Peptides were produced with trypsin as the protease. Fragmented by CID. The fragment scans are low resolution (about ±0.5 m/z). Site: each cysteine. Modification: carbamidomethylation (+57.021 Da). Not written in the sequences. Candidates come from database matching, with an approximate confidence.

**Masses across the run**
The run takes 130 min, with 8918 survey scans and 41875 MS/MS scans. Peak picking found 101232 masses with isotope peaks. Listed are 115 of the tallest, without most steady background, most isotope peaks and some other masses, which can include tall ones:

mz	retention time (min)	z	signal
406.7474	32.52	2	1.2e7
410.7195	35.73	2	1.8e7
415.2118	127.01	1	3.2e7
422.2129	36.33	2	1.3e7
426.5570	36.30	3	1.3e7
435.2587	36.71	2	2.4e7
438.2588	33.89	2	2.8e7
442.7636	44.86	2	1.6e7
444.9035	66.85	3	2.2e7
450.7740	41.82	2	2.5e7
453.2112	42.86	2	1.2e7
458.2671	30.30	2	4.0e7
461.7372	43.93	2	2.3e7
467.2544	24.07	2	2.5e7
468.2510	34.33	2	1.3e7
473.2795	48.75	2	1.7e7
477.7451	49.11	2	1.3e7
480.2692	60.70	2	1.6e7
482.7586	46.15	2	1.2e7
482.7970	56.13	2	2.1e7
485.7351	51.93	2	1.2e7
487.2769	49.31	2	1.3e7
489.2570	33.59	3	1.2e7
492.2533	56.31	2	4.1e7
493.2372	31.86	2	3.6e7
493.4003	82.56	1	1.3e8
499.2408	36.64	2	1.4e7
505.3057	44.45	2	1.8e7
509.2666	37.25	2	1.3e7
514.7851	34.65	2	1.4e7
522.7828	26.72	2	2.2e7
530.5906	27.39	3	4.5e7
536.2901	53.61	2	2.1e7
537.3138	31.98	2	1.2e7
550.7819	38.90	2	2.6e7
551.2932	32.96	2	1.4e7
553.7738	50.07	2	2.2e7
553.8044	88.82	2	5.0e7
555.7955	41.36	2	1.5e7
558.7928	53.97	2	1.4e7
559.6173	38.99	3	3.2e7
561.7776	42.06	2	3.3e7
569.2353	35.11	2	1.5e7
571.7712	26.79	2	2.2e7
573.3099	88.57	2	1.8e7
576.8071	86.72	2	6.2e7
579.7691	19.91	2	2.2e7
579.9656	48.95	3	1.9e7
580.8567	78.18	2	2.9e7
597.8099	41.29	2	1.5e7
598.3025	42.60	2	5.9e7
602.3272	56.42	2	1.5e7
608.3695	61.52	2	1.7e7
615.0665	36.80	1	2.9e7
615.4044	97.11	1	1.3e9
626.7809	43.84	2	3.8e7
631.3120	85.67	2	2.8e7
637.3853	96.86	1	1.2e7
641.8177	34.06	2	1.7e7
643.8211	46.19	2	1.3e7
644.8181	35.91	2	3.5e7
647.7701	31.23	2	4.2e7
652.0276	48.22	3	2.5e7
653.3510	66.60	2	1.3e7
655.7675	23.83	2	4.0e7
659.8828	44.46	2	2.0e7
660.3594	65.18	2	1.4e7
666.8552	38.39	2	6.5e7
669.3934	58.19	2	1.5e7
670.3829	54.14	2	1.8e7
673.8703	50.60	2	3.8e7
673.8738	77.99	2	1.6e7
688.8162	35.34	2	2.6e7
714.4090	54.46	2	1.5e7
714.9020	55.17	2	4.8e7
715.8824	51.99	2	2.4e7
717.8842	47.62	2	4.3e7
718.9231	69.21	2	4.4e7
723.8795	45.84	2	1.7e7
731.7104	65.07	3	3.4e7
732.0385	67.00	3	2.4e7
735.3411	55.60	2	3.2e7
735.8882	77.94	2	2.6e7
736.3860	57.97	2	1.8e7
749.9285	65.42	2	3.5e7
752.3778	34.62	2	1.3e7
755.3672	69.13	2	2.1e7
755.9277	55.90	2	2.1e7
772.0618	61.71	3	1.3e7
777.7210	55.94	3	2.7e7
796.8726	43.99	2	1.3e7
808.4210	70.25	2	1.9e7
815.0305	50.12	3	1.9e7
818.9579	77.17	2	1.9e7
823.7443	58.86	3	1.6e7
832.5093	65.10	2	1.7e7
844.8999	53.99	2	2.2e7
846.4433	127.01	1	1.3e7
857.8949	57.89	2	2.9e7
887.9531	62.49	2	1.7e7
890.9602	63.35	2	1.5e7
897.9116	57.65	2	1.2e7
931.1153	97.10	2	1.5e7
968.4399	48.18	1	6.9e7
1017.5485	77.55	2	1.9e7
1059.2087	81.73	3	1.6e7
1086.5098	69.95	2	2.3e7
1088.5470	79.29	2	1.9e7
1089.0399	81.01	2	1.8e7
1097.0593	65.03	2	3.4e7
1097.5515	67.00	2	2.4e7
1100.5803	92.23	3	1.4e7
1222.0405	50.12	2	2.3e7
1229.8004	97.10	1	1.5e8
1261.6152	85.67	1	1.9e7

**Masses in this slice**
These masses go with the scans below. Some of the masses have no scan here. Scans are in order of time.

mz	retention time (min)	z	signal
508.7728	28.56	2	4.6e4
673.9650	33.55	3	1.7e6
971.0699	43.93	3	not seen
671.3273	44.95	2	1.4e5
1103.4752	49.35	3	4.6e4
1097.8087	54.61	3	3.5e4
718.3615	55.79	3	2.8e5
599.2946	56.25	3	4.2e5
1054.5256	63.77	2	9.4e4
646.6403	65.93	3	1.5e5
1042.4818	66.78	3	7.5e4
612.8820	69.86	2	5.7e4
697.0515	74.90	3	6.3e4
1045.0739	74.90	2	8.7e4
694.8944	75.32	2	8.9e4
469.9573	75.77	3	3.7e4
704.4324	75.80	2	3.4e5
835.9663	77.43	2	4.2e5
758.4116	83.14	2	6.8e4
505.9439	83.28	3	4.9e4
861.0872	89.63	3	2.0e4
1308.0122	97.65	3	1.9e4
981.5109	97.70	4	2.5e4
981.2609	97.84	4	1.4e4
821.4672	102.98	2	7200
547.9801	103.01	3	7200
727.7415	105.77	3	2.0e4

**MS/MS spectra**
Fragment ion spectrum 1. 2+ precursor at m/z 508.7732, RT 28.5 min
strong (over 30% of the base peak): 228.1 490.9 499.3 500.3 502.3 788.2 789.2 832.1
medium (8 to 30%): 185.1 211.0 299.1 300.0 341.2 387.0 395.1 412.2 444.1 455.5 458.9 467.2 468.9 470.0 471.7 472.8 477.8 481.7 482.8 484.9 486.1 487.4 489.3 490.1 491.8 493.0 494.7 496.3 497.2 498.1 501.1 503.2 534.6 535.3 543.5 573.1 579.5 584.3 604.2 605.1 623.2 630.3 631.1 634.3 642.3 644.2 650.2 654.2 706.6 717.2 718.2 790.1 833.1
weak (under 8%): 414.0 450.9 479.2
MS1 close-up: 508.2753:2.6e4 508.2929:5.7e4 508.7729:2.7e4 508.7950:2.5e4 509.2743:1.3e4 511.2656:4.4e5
Assignments: 502.3 y4, 573.1 y5, 717.2 y7, 832.1 y8, 185.1 b2, 444.1 b5, 387.0 b4 or y3, 630.3 y6 or b7, 499.3 p-H2O(2+), 503.2 y4 13C, 718.2 y7 13C, 833.1 y8 13C
What it could be:
1) IADSGADIVR (prob. 98%)

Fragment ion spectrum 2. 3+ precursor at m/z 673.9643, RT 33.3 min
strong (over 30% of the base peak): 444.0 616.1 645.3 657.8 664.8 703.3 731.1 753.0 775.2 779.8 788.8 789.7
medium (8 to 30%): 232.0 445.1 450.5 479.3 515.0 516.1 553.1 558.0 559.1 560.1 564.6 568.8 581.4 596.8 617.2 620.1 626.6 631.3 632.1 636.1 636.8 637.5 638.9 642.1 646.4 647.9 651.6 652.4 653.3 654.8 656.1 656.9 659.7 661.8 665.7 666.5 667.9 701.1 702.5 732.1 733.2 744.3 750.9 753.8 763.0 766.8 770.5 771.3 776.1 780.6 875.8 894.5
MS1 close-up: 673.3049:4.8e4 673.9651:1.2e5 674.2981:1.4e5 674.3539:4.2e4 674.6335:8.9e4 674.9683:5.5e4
Assignments: 232.0 y2, 444.0 y4, 515.0 y5, 616.1 y6, 731.1 y7, 645.3 b12(2+), 753.0 b14(2+), 788.8 b15(2+), 779.8 b15-H2O(2+), 445.1 y4 13C, 732.1 y7 13C
What it could be:
1) FGQTSHETTGGWDTAPDGR (prob. 80%)
2) other (prob. 20%)

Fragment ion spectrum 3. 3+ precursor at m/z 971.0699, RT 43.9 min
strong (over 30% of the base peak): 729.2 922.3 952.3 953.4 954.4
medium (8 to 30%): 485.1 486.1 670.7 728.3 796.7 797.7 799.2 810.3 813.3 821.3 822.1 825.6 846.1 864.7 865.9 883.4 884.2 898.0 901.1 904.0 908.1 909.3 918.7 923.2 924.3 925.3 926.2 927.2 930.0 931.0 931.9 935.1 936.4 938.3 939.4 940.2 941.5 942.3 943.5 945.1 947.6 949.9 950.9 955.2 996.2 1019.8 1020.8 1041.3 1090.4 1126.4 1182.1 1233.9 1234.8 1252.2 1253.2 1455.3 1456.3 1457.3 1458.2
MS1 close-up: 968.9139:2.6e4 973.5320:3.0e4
Assignments: 729.2 y12(2+), 883.4 y15(2+), 1041.3 y18(2+), 1090.4 y19(2+), 1126.4 y20(2+), 728.3 b16(2+), 813.3 b10-H2O
What it could be:
1) SDGGGASEAVDEAN[Deamidated]GHLTCGCPNIAYCK (prob. 55%)
2) SDGGGASEAVDEANGHLTCGCPN[Deamidated]IAYCK (prob. 5%)
3) other (prob. 40%)

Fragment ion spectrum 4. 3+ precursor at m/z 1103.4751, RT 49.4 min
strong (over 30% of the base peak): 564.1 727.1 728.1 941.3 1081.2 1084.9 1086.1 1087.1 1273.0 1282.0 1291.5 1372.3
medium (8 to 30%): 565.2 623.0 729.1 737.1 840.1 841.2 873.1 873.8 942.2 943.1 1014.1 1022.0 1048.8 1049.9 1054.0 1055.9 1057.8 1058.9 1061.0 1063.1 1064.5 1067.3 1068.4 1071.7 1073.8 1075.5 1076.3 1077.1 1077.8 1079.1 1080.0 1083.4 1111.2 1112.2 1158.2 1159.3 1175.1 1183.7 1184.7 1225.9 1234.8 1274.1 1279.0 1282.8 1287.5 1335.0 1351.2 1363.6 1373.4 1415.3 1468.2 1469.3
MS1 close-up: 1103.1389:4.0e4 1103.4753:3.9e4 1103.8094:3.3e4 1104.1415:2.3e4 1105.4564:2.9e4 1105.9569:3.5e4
Assignments: 564.1 y4, 727.1 y5, 840.1 y6, 941.3 y7, 1057.8 y18(2+), 1158.2 y20(2+), 1415.3 y25(2+), 1183.7 b22(2+), 1234.8 b23(2+), 1291.5 b24(2+), 1372.3 b25(2+), 1282.0 b24-H2O(2+), 1363.6 b25-H2O(2+), 565.2 y4 13C, 728.1 y5 13C, 942.2 y7 13C
What it could be:
1) ENSM[Oxidation]GSIQEDSKEGEGEDEEGLTIYPYER via the M+1 peak (prob. 90%)

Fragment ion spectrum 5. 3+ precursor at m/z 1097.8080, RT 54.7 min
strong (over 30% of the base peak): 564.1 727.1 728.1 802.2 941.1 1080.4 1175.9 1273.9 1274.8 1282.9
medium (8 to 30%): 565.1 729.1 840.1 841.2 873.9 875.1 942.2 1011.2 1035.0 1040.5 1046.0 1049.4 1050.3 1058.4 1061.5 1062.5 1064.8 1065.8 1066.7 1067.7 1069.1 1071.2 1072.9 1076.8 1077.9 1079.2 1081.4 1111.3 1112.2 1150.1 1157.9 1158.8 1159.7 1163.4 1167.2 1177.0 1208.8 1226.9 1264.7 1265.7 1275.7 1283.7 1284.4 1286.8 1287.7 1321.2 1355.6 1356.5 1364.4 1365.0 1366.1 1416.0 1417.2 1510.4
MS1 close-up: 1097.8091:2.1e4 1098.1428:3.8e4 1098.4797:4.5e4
Assignments: 564.1 y4, 727.1 y5, 840.1 y6, 941.1 y7, 1111.3 y9, 1158.8 y20(2+), 1286.8 y22(2+), 1175.9 b22(2+), 1282.9 b24(2+), 1364.4 b25(2+), 802.2 b15-H2O(2+), 1273.9 b24-H2O(2+), 565.1 y4 13C, 728.1 y5 13C, 841.2 y6 13C, 942.2 y7 13C, 1112.2 y9 13C
What it could be:
1) ENSMGSIQEDSKEGEGEDEEGLTIYPYER (prob. 90%)

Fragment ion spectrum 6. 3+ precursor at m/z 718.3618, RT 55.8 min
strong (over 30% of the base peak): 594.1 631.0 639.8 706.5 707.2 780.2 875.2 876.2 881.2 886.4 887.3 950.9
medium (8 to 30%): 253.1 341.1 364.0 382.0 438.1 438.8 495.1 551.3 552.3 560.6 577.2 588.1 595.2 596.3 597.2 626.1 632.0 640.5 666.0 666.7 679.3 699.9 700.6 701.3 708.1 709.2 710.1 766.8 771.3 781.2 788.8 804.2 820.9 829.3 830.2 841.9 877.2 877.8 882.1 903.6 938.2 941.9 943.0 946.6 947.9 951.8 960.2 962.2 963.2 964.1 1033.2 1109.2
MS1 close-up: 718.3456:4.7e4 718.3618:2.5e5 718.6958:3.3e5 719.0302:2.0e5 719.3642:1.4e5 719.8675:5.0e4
Assignments: 253.1 y2, 382.0 y3, 495.1 y4, 594.1 y5, 707.2 y6, 875.2 y8, 438.1 y8(2+), 597.2 y11(2+), 560.6 b10(2+), 596.3 b11(2+), 639.8 b12(2+), 780.2 b15(2+), 886.4 b17(2+), 950.9 b18(2+), 364.0 y3-H2O, 679.3 b13-H2O(2+), 771.3 b15-H2O(2+), 820.9 b16-H2O(2+), 941.9 b18-H2O(2+), 595.2 y5 13C, 708.1 y6 13C, 876.2 y8 13C
What it could be:
1) ESNKPYGAICASPALVLEPH (prob. 90%)

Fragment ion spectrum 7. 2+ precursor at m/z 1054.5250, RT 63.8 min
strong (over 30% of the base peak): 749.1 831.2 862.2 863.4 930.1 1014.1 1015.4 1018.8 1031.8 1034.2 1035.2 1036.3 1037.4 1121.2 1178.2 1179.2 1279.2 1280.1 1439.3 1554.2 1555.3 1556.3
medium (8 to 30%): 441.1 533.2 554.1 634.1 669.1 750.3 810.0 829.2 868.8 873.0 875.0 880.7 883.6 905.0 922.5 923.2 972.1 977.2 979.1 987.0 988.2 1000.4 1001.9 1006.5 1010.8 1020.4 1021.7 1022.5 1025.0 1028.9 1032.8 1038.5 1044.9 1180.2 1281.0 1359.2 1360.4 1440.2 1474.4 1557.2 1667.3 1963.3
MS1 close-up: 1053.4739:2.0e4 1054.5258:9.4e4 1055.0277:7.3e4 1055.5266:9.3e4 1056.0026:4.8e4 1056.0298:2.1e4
Assignments: 533.2 y5, 634.1 y6, 749.1 y7, 862.2 y8, 977.2 y9, 1034.2 y10, 1121.2 y11, 1178.2 y12, 1279.2 y13, 1439.3 y14, 883.6 y17(2+), 441.1 b4, 554.1 b5, 669.1 b6, 829.2 b7, 930.1 b8, 987.0 b9, 1359.2 b13, 1474.4 b14, 750.3 y7 13C, 988.2 b9 13C, 1035.2 y10 13C, 1179.2 y12 13C, 1360.4 b13 13C, 1440.2 y14 13C
What it could be:
1) ILDVLDCTGSGDIDTSTVVK (prob. 99%)

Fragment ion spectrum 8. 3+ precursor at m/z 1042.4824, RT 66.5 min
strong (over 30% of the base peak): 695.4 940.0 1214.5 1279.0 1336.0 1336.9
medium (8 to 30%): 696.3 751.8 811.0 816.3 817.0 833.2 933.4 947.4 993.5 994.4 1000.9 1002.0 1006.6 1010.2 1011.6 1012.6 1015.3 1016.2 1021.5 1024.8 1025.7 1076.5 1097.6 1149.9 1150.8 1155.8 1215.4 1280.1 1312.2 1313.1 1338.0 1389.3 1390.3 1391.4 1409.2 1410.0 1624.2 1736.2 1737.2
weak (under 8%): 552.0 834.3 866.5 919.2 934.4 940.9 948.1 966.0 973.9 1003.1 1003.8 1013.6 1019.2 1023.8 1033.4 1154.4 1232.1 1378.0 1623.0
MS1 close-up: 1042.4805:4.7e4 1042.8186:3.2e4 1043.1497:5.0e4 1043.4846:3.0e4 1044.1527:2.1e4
Assignments: 695.4 y13(2+), 751.8 y14(2+), 947.4 y17(2+), 1076.5 y19(2+), 1149.9 y20(2+), 1214.5 y21(2+), 1279.0 y22(2+), 1336.0 y23(2+), 940.0 y24(3+), 816.3 y15(2+) or y7-NH3
What it could be:
1) SGYFNEEM[Oxidation]EEYVEIPSDSGITFNVKPK (prob. 99%)

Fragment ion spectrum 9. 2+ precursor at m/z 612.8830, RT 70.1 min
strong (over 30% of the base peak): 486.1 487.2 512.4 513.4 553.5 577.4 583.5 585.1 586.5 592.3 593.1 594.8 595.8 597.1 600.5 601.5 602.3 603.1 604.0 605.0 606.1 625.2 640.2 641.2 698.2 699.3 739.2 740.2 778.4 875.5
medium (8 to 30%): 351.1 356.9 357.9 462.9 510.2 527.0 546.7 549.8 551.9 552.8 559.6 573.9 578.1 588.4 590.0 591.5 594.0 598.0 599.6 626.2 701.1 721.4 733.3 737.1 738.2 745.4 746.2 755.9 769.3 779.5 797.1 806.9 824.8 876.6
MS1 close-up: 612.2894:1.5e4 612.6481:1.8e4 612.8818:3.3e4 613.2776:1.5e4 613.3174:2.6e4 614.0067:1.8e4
Assignments: 486.1 y4, 585.1 y5, 698.2 y6, 527.0 b5, 640.2 b6, 739.2 b7, 487.2 y4 13C, 699.3 y6 13C, 740.2 b7 13C
What it could be:
1) SLVQVLVPELK (prob. 99%)

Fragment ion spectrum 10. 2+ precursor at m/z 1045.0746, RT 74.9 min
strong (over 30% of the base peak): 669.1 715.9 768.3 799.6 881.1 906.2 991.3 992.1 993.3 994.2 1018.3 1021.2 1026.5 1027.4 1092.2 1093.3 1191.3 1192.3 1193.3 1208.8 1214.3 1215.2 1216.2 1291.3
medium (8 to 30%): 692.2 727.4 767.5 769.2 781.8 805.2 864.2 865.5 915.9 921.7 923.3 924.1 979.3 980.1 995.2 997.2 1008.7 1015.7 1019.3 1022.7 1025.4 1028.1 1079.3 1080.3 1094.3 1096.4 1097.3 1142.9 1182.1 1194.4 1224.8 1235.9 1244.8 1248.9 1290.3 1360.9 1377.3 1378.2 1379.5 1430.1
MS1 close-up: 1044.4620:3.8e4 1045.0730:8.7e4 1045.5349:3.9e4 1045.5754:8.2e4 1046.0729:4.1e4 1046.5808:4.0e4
Assignments: 692.2 y6, 805.2 y7, 906.2 y8, 993.3 y9, 1092.2 y10, 1191.3 y11, 1290.3 y12, 997.2 b9, 1096.4 b10, 1079.3 b10-NH3, 1379.5 b13-H2O, 994.2 y9 13C, 1080.3 b10-NH3 13C, 1093.3 y10 13C, 1192.3 y11 13C
What it could be:
1) LQELNNSVVVSTLTTELTK (prob. 99%)

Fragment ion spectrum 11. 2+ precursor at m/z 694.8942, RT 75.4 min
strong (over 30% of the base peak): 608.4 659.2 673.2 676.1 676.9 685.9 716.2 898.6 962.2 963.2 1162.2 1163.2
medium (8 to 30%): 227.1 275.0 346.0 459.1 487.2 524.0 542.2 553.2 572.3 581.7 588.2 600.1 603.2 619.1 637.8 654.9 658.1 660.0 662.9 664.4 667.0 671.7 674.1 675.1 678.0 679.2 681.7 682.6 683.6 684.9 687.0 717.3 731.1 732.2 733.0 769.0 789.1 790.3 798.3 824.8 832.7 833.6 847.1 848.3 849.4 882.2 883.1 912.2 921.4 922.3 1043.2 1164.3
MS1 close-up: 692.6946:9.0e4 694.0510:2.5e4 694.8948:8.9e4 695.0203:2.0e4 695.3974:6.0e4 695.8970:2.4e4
Assignments: 275.0 y3, 346.0 y4, 459.1 y5, 572.3 y6, 659.2 y7, 716.2 y8, 847.1 y9, 962.2 y10, 1162.2 y12, 581.7 y12(2+), 227.1 b2, 542.2 b5, 673.2 b6, 1043.2 b10, 524.0 b5-H2O, 685.9 p-H2O(2+), 674.1 b6 13C, 717.3 y8 13C, 963.2 y10 13C, 1163.2 y12 13C
What it could be:
1) LISLDMGSLLAGAK (prob. 99%)

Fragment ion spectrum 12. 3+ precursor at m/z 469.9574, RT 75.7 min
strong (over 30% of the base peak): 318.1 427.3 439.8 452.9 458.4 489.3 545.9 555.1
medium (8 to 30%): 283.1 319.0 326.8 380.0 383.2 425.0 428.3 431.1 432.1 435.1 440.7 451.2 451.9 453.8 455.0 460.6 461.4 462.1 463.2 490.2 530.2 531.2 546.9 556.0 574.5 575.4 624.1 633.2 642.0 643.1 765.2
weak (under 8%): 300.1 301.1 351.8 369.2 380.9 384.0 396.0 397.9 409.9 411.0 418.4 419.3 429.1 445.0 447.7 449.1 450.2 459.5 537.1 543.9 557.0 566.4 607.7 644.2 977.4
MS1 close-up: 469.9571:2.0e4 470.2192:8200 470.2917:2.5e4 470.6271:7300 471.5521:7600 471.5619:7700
Assignments: 318.1 y3, 431.1 y4, 530.2 y5, 643.1 y6, 427.3 y8(2+), 555.1 b6, 326.8 b7(2+), 765.2 b8, 383.2 b8(2+), 439.8 b9(2+), 977.4 b10, 489.3 b10(2+), 545.9 b11(2+), 574.5 b12(2+), 300.1 y3-H2O, 301.1 y3-NH3, 644.2 y6 13C
What it could be:
1) PSLSGIPLLVLGNK (prob. 90%)

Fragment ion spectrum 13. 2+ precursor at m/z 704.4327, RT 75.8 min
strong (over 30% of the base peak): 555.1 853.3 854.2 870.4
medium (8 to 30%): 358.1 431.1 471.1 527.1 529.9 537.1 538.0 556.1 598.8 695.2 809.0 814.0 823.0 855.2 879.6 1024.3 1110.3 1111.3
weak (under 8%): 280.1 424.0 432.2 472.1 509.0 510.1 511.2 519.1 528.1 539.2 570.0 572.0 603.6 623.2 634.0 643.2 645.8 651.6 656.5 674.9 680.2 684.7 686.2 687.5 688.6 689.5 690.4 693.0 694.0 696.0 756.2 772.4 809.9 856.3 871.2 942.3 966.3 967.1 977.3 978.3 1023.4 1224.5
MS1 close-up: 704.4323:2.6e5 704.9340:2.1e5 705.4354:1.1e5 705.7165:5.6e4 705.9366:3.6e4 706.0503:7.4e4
Same neutral mass as scan 12, at another charge and at about the same time. Recurring here: scan 12's b6, b10, y4, y5 and y6.
Assignments: 431.1 y4, 529.9 y5, 643.2 y6, 756.2 y7, 853.3 y8, 966.3 y9, 1023.4 y10, 1110.3 y11, 555.1 b6, 977.3 b10, 280.1 b3-H2O, 424.0 b5-H2O, 537.1 b6-H2O, 634.0 b7-H2O, 527.1 a6, 695.2 p-H2O(2+), 432.2 y4 13C, 556.1 b6 13C, 854.2 y8 13C, 1111.3 y11 13C
What it could be:
1) PSLSGIPLLVLGNK (prob. 99%)

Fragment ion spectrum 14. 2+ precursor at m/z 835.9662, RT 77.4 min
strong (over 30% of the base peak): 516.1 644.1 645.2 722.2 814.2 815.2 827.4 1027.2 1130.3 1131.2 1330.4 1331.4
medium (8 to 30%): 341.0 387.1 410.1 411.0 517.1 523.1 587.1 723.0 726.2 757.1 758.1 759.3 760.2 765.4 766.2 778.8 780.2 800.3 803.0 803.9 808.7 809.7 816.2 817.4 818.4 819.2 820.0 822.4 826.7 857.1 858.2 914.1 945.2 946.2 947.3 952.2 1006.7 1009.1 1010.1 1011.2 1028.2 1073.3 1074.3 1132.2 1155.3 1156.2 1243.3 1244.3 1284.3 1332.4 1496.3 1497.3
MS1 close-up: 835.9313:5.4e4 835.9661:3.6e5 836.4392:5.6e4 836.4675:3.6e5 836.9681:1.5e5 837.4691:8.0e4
Assignments: 516.1 y4, 587.1 y5, 644.1 y6, 757.1 y7, 814.2 y8, 945.2 y9, 1073.3 y10, 1130.3 y11, 1243.3 y12, 1330.4 y13, 722.2 y14(2+), 778.8 y15(2+), 341.0 b3, 726.2 b7, 857.1 b8, 914.1 b9, 1027.2 b10, 1155.3 b12, 1284.3 b13, 523.1 b5-H2O, 826.7 p-H2O(2+), 517.1 y4 13C, 815.2 y8 13C, 858.2 b8 13C, 1028.2 b10 13C, 1156.2 b12 13C, 1244.3 y12 13C
What it could be:
1) NLLSLGQMGLGAELVR (prob. 99%)

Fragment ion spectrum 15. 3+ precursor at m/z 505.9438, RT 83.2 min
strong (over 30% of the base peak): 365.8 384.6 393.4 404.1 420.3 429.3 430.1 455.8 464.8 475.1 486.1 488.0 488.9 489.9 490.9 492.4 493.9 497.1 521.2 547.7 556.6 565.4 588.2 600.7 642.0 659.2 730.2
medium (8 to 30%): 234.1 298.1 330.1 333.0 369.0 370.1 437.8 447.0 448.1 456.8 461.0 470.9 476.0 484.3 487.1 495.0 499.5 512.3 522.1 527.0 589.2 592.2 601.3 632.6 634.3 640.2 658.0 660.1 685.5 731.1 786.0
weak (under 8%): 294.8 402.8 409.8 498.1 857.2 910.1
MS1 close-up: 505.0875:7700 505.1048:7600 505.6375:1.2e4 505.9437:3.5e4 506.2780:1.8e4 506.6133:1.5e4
Assignments: 234.1 y2, 333.0 y3, 404.1 y4, 475.1 y5, 588.2 y6, 294.8 y6(2+), 659.2 y7, 330.1 y7(2+), 730.2 y8, 365.8 y8(2+), 486.1 y10(2+), 565.4 y12(2+), 600.7 y13(2+), 658.0 b6, 393.4 b7(2+), 857.2 b8, 429.3 b8(2+), 464.8 b9(2+), 521.2 b10(2+), 556.6 b11(2+), 642.0 b13(2+), 369.0 b3-H2O, 527.0 b5-H2O, 640.2 b6-H2O, 512.3 b10-H2O(2+), 547.7 b11-H2O(2+), 476.0 y5 13C, 589.2 y6 13C, 660.1 y7 13C, 731.1 y8 13C
What it could be:
1) EWASALQAAIAAVSK (prob. 99%)

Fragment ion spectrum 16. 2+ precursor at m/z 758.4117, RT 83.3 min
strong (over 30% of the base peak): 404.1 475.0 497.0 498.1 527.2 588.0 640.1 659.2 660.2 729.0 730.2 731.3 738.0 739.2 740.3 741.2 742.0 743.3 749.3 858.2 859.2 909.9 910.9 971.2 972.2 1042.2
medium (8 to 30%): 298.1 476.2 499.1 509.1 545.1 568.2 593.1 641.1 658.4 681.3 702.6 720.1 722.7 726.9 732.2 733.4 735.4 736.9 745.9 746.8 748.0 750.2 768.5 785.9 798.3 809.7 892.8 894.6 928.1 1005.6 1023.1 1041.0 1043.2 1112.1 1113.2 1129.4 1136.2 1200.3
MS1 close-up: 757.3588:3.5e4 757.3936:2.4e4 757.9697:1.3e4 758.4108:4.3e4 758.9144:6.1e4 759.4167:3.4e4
Same neutral mass as scan 15, at another charge and at about the same time. Shared peaks include scan 15's y4, y5, y6, y7 and y8.
Assignments: 404.1 y4, 475.0 y5, 588.0 y6, 659.2 y7, 730.2 y8, 858.2 y9, 971.2 y10, 1042.2 y11, 1129.4 y12, 1200.3 y13, 545.1 b5, 928.1 b9, 640.1 b6-H2O, 749.3 p-H2O(2+), 476.2 y5 13C, 731.3 y8 13C, 859.2 y9 13C, 972.2 y10 13C, 1043.2 y11 13C
What it could be:
1) EWASALQAAIAAVSK (prob. 99%)

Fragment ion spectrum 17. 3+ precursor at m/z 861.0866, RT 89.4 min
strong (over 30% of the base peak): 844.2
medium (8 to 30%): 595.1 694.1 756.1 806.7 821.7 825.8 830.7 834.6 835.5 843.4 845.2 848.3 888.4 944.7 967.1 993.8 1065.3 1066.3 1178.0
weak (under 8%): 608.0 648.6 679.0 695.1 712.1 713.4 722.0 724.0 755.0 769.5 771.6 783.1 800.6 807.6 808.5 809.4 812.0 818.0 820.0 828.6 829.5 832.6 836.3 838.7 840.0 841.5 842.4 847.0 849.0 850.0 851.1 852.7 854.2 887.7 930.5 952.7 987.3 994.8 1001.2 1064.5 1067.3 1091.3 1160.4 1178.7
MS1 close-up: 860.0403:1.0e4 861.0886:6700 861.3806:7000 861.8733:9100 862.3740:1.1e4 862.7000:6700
Assignments: 595.1 y4, 694.1 y5, 848.3 b7, 1091.3 b9, 888.4 b15(2+), 944.7 b16(2+), 993.8 b17(2+), 843.4 b14-H2O(2+)
What it could be:
1) EIAEIYENEQNLEQAIVWFDK (prob. 75%)
2) other (prob. 25%)

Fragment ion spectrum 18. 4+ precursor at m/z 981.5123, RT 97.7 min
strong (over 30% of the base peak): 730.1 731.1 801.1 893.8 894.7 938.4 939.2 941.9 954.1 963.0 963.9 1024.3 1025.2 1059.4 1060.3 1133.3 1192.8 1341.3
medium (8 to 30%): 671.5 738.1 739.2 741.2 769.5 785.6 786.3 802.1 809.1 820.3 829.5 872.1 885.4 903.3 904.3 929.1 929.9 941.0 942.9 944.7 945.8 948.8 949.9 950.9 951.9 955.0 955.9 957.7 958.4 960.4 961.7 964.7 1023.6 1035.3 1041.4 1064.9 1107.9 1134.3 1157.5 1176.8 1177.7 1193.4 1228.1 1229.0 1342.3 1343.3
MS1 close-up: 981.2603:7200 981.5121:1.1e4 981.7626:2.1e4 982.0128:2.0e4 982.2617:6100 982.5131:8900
Assignments: 730.1 y6, 801.1 y7, 872.1 y8, 1024.3 y22(2+), 1059.4 y23(2+), 1133.3 y24(2+), 1192.8 b24(2+), 1228.1 b25(2+), 731.1 y6 13C, 802.1 y7 13C
What it could be:
1) ILSDWLQDTLGVSAASFAPAAVVAAPVAGAAEAAPEVEEK via the M+1 peak (prob. 90%)

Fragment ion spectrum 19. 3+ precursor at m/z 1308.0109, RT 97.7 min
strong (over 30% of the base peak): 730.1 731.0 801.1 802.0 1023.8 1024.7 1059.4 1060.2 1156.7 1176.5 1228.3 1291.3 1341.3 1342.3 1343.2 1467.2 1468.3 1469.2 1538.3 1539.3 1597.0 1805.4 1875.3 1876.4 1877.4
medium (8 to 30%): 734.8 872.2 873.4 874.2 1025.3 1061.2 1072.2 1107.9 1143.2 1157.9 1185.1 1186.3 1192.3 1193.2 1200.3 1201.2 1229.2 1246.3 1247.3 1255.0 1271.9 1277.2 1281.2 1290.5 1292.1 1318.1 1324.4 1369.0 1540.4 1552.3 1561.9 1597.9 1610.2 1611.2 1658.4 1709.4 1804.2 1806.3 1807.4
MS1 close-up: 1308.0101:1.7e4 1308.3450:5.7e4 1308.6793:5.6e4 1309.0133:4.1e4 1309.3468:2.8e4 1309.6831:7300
Assignments: 730.1 y6, 801.1 y7, 872.2 y8, 1143.2 y11, 1200.3 y12, 1538.3 y16, 1023.8 y22(2+), 1059.4 y23(2+), 1176.5 y25(2+), 1247.3 y27(2+), 1291.3 y28(2+), 1369.0 y30(2+), 1805.4 y37(2+), 1341.3 b12, 1107.9 b22(2+), 1156.7 b23(2+), 1192.3 b24(2+), 1228.3 b25(2+), 1597.0 b34(2+), 1324.4 b12-NH3, 1552.3 b33-H2O(2+), 1072.2 y10 or b9, 731.0 y6 13C, 802.0 y7 13C, 873.4 y8 13C, 1201.2 y12 13C, 1342.3 b12 13C
What it could be:
1) ILSDWLQDTLGVSAASFAPAAVVAAPVAGAAEAAPEVEEK (prob. 90%)

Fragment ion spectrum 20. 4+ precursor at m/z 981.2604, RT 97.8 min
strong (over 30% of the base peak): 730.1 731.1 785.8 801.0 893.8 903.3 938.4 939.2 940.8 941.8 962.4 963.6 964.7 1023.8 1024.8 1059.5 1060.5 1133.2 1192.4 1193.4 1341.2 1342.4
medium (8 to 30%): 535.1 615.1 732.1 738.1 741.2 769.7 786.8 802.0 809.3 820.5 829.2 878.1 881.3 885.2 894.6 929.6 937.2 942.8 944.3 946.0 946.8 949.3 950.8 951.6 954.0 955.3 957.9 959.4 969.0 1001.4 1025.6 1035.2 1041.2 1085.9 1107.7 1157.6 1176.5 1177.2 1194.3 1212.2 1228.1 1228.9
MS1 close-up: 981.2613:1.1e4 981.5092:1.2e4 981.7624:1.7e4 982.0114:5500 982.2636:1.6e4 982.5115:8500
The same neutral mass as scan 19, in a different charge state and at about the same time. The peaks in common include scan 19's b22(2+), b24(2+), b25(2+), y6, y7, y22(2+), y23(2+) and y25(2+).
Assignments: 730.1 y6, 801.0 y7, 1001.4 y9, 769.7 y16(2+), 1023.8 y22(2+), 1059.5 y23(2+), 1133.2 y24(2+), 1176.5 y25(2+), 1212.2 y26(2+), 1107.7 b22(2+), 1192.4 b24(2+), 1228.1 b25(2+), 615.1 b5 or y5-H2O, 802.0 y7 13C
What it could be:
1) ILSDWLQDTLGVSAASFAPAAVVAAPVAGAAEAAPEVEEK (prob. 90%)

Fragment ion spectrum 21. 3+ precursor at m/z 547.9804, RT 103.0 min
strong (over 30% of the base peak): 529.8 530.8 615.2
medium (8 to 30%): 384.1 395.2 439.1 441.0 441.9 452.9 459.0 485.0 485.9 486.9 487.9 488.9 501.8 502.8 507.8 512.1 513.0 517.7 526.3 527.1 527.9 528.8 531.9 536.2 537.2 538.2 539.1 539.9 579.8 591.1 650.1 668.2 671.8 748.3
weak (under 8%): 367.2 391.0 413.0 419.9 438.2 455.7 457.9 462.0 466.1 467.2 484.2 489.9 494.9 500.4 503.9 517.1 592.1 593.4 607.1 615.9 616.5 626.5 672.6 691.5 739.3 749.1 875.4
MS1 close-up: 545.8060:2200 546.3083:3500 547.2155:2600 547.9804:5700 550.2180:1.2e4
Assignments: 875.4 y8, 438.2 y8(2+), 487.9 y9(2+), 579.8 y11(2+), 615.2 y12(2+), 671.8 y13(2+), 484.2 b5, 419.9 b9(2+), 526.3 b11(2+), 626.5 b13(2+), 395.2 b4-H2O, 591.1 b12(2+) or y5
What it could be:
1) EAVIAALVANVEAMIK (prob. 99%)

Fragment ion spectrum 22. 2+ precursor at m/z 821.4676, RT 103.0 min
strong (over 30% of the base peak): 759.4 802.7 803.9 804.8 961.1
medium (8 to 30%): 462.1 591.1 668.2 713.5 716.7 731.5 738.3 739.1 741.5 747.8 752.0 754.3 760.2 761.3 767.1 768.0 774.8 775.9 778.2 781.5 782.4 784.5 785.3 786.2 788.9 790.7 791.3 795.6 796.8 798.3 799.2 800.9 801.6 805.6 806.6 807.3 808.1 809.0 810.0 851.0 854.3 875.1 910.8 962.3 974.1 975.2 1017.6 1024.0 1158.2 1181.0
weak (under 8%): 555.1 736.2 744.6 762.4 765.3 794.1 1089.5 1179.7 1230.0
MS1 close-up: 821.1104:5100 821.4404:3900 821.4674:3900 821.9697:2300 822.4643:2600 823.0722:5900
Assignments: 462.1 y4, 591.1 y5, 875.1 y8, 974.1 y9, 1158.2 y11, 555.1 b6, 668.2 b7, 767.1 b8, 768.0 b8 13C
What it could be:
1) EAVIAALVANVEAMIK (prob. 98%)

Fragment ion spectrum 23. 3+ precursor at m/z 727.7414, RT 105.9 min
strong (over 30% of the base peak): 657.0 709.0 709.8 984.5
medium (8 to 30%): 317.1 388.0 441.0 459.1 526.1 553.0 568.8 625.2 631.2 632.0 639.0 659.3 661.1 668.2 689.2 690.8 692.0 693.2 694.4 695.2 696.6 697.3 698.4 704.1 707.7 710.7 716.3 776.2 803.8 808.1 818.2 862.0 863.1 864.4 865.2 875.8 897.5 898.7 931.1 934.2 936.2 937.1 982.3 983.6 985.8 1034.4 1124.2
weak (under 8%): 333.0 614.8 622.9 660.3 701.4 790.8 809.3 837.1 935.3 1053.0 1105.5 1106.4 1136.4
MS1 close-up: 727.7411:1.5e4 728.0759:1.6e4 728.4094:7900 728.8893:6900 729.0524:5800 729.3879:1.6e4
Assignments: 317.1 y3, 388.0 y4, 459.1 y5, 689.2 y7, 776.2 y8, 934.2 y10, 709.0 y16(2+), 984.5 y23(2+), 1034.4 y24(2+), 862.0 b20(2+), 897.5 b21(2+), 982.3 b23(2+), 935.3 y10 13C
What it could be:
1) NVPVAAAAAAAAAVVASSMVAAVAK (prob. 99%)

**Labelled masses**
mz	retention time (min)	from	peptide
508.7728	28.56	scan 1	IADSGADIVR
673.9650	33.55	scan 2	FGQTSHETTGGWDTAPDGR (uncertain)
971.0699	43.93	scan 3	SDGGGASEAVDEAN[Deamidated]GHLTCGCPNIAYCK (uncertain)
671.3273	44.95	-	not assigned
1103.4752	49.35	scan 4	ENSM[Oxidation]GSIQEDSKEGEGEDEEGLTIYPYER via the M+1 peak
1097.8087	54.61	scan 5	ENSMGSIQEDSKEGEGEDEEGLTIYPYER
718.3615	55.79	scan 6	ESNKPYGAICASPALVLEPH
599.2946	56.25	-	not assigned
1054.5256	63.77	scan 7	ILDVLDCTGSGDIDTSTVVK
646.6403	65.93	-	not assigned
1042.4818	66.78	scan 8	SGYFNEEM[Oxidation]EEYVEIPSDSGITFNVKPK
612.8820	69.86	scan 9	SLVQVLVPELK
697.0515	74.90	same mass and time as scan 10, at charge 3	LQELNNSVVVSTLTTELTK
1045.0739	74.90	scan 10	LQELNNSVVVSTLTTELTK
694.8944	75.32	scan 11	LISLDMGSLLAGAK
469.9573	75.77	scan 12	PSLSGIPLLVLGNK
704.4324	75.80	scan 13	PSLSGIPLLVLGNK
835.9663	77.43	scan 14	NLLSLGQMGLGAELVR
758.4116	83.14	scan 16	EWASALQAAIAAVSK
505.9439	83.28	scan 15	EWASALQAAIAAVSK
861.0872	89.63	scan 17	EIAEIYENEQNLEQAIVWFDK (uncertain)
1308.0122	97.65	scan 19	ILSDWLQDTLGVSAASFAPAAVVAAPVAGAAEAAPEVEEK
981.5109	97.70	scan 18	ILSDWLQDTLGVSAASFAPAAVVAAPVAGAAEAAPEVEEK via the M+1 peak
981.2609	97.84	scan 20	ILSDWLQDTLGVSAASFAPAAVVAAPVAGAAEAAPEVEEK
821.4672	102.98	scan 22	EAVIAALVANVEAMIK
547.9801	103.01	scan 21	EAVIAALVANVEAMIK
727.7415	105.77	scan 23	NVPVAAAAAAAAAVVASSMVAAVAK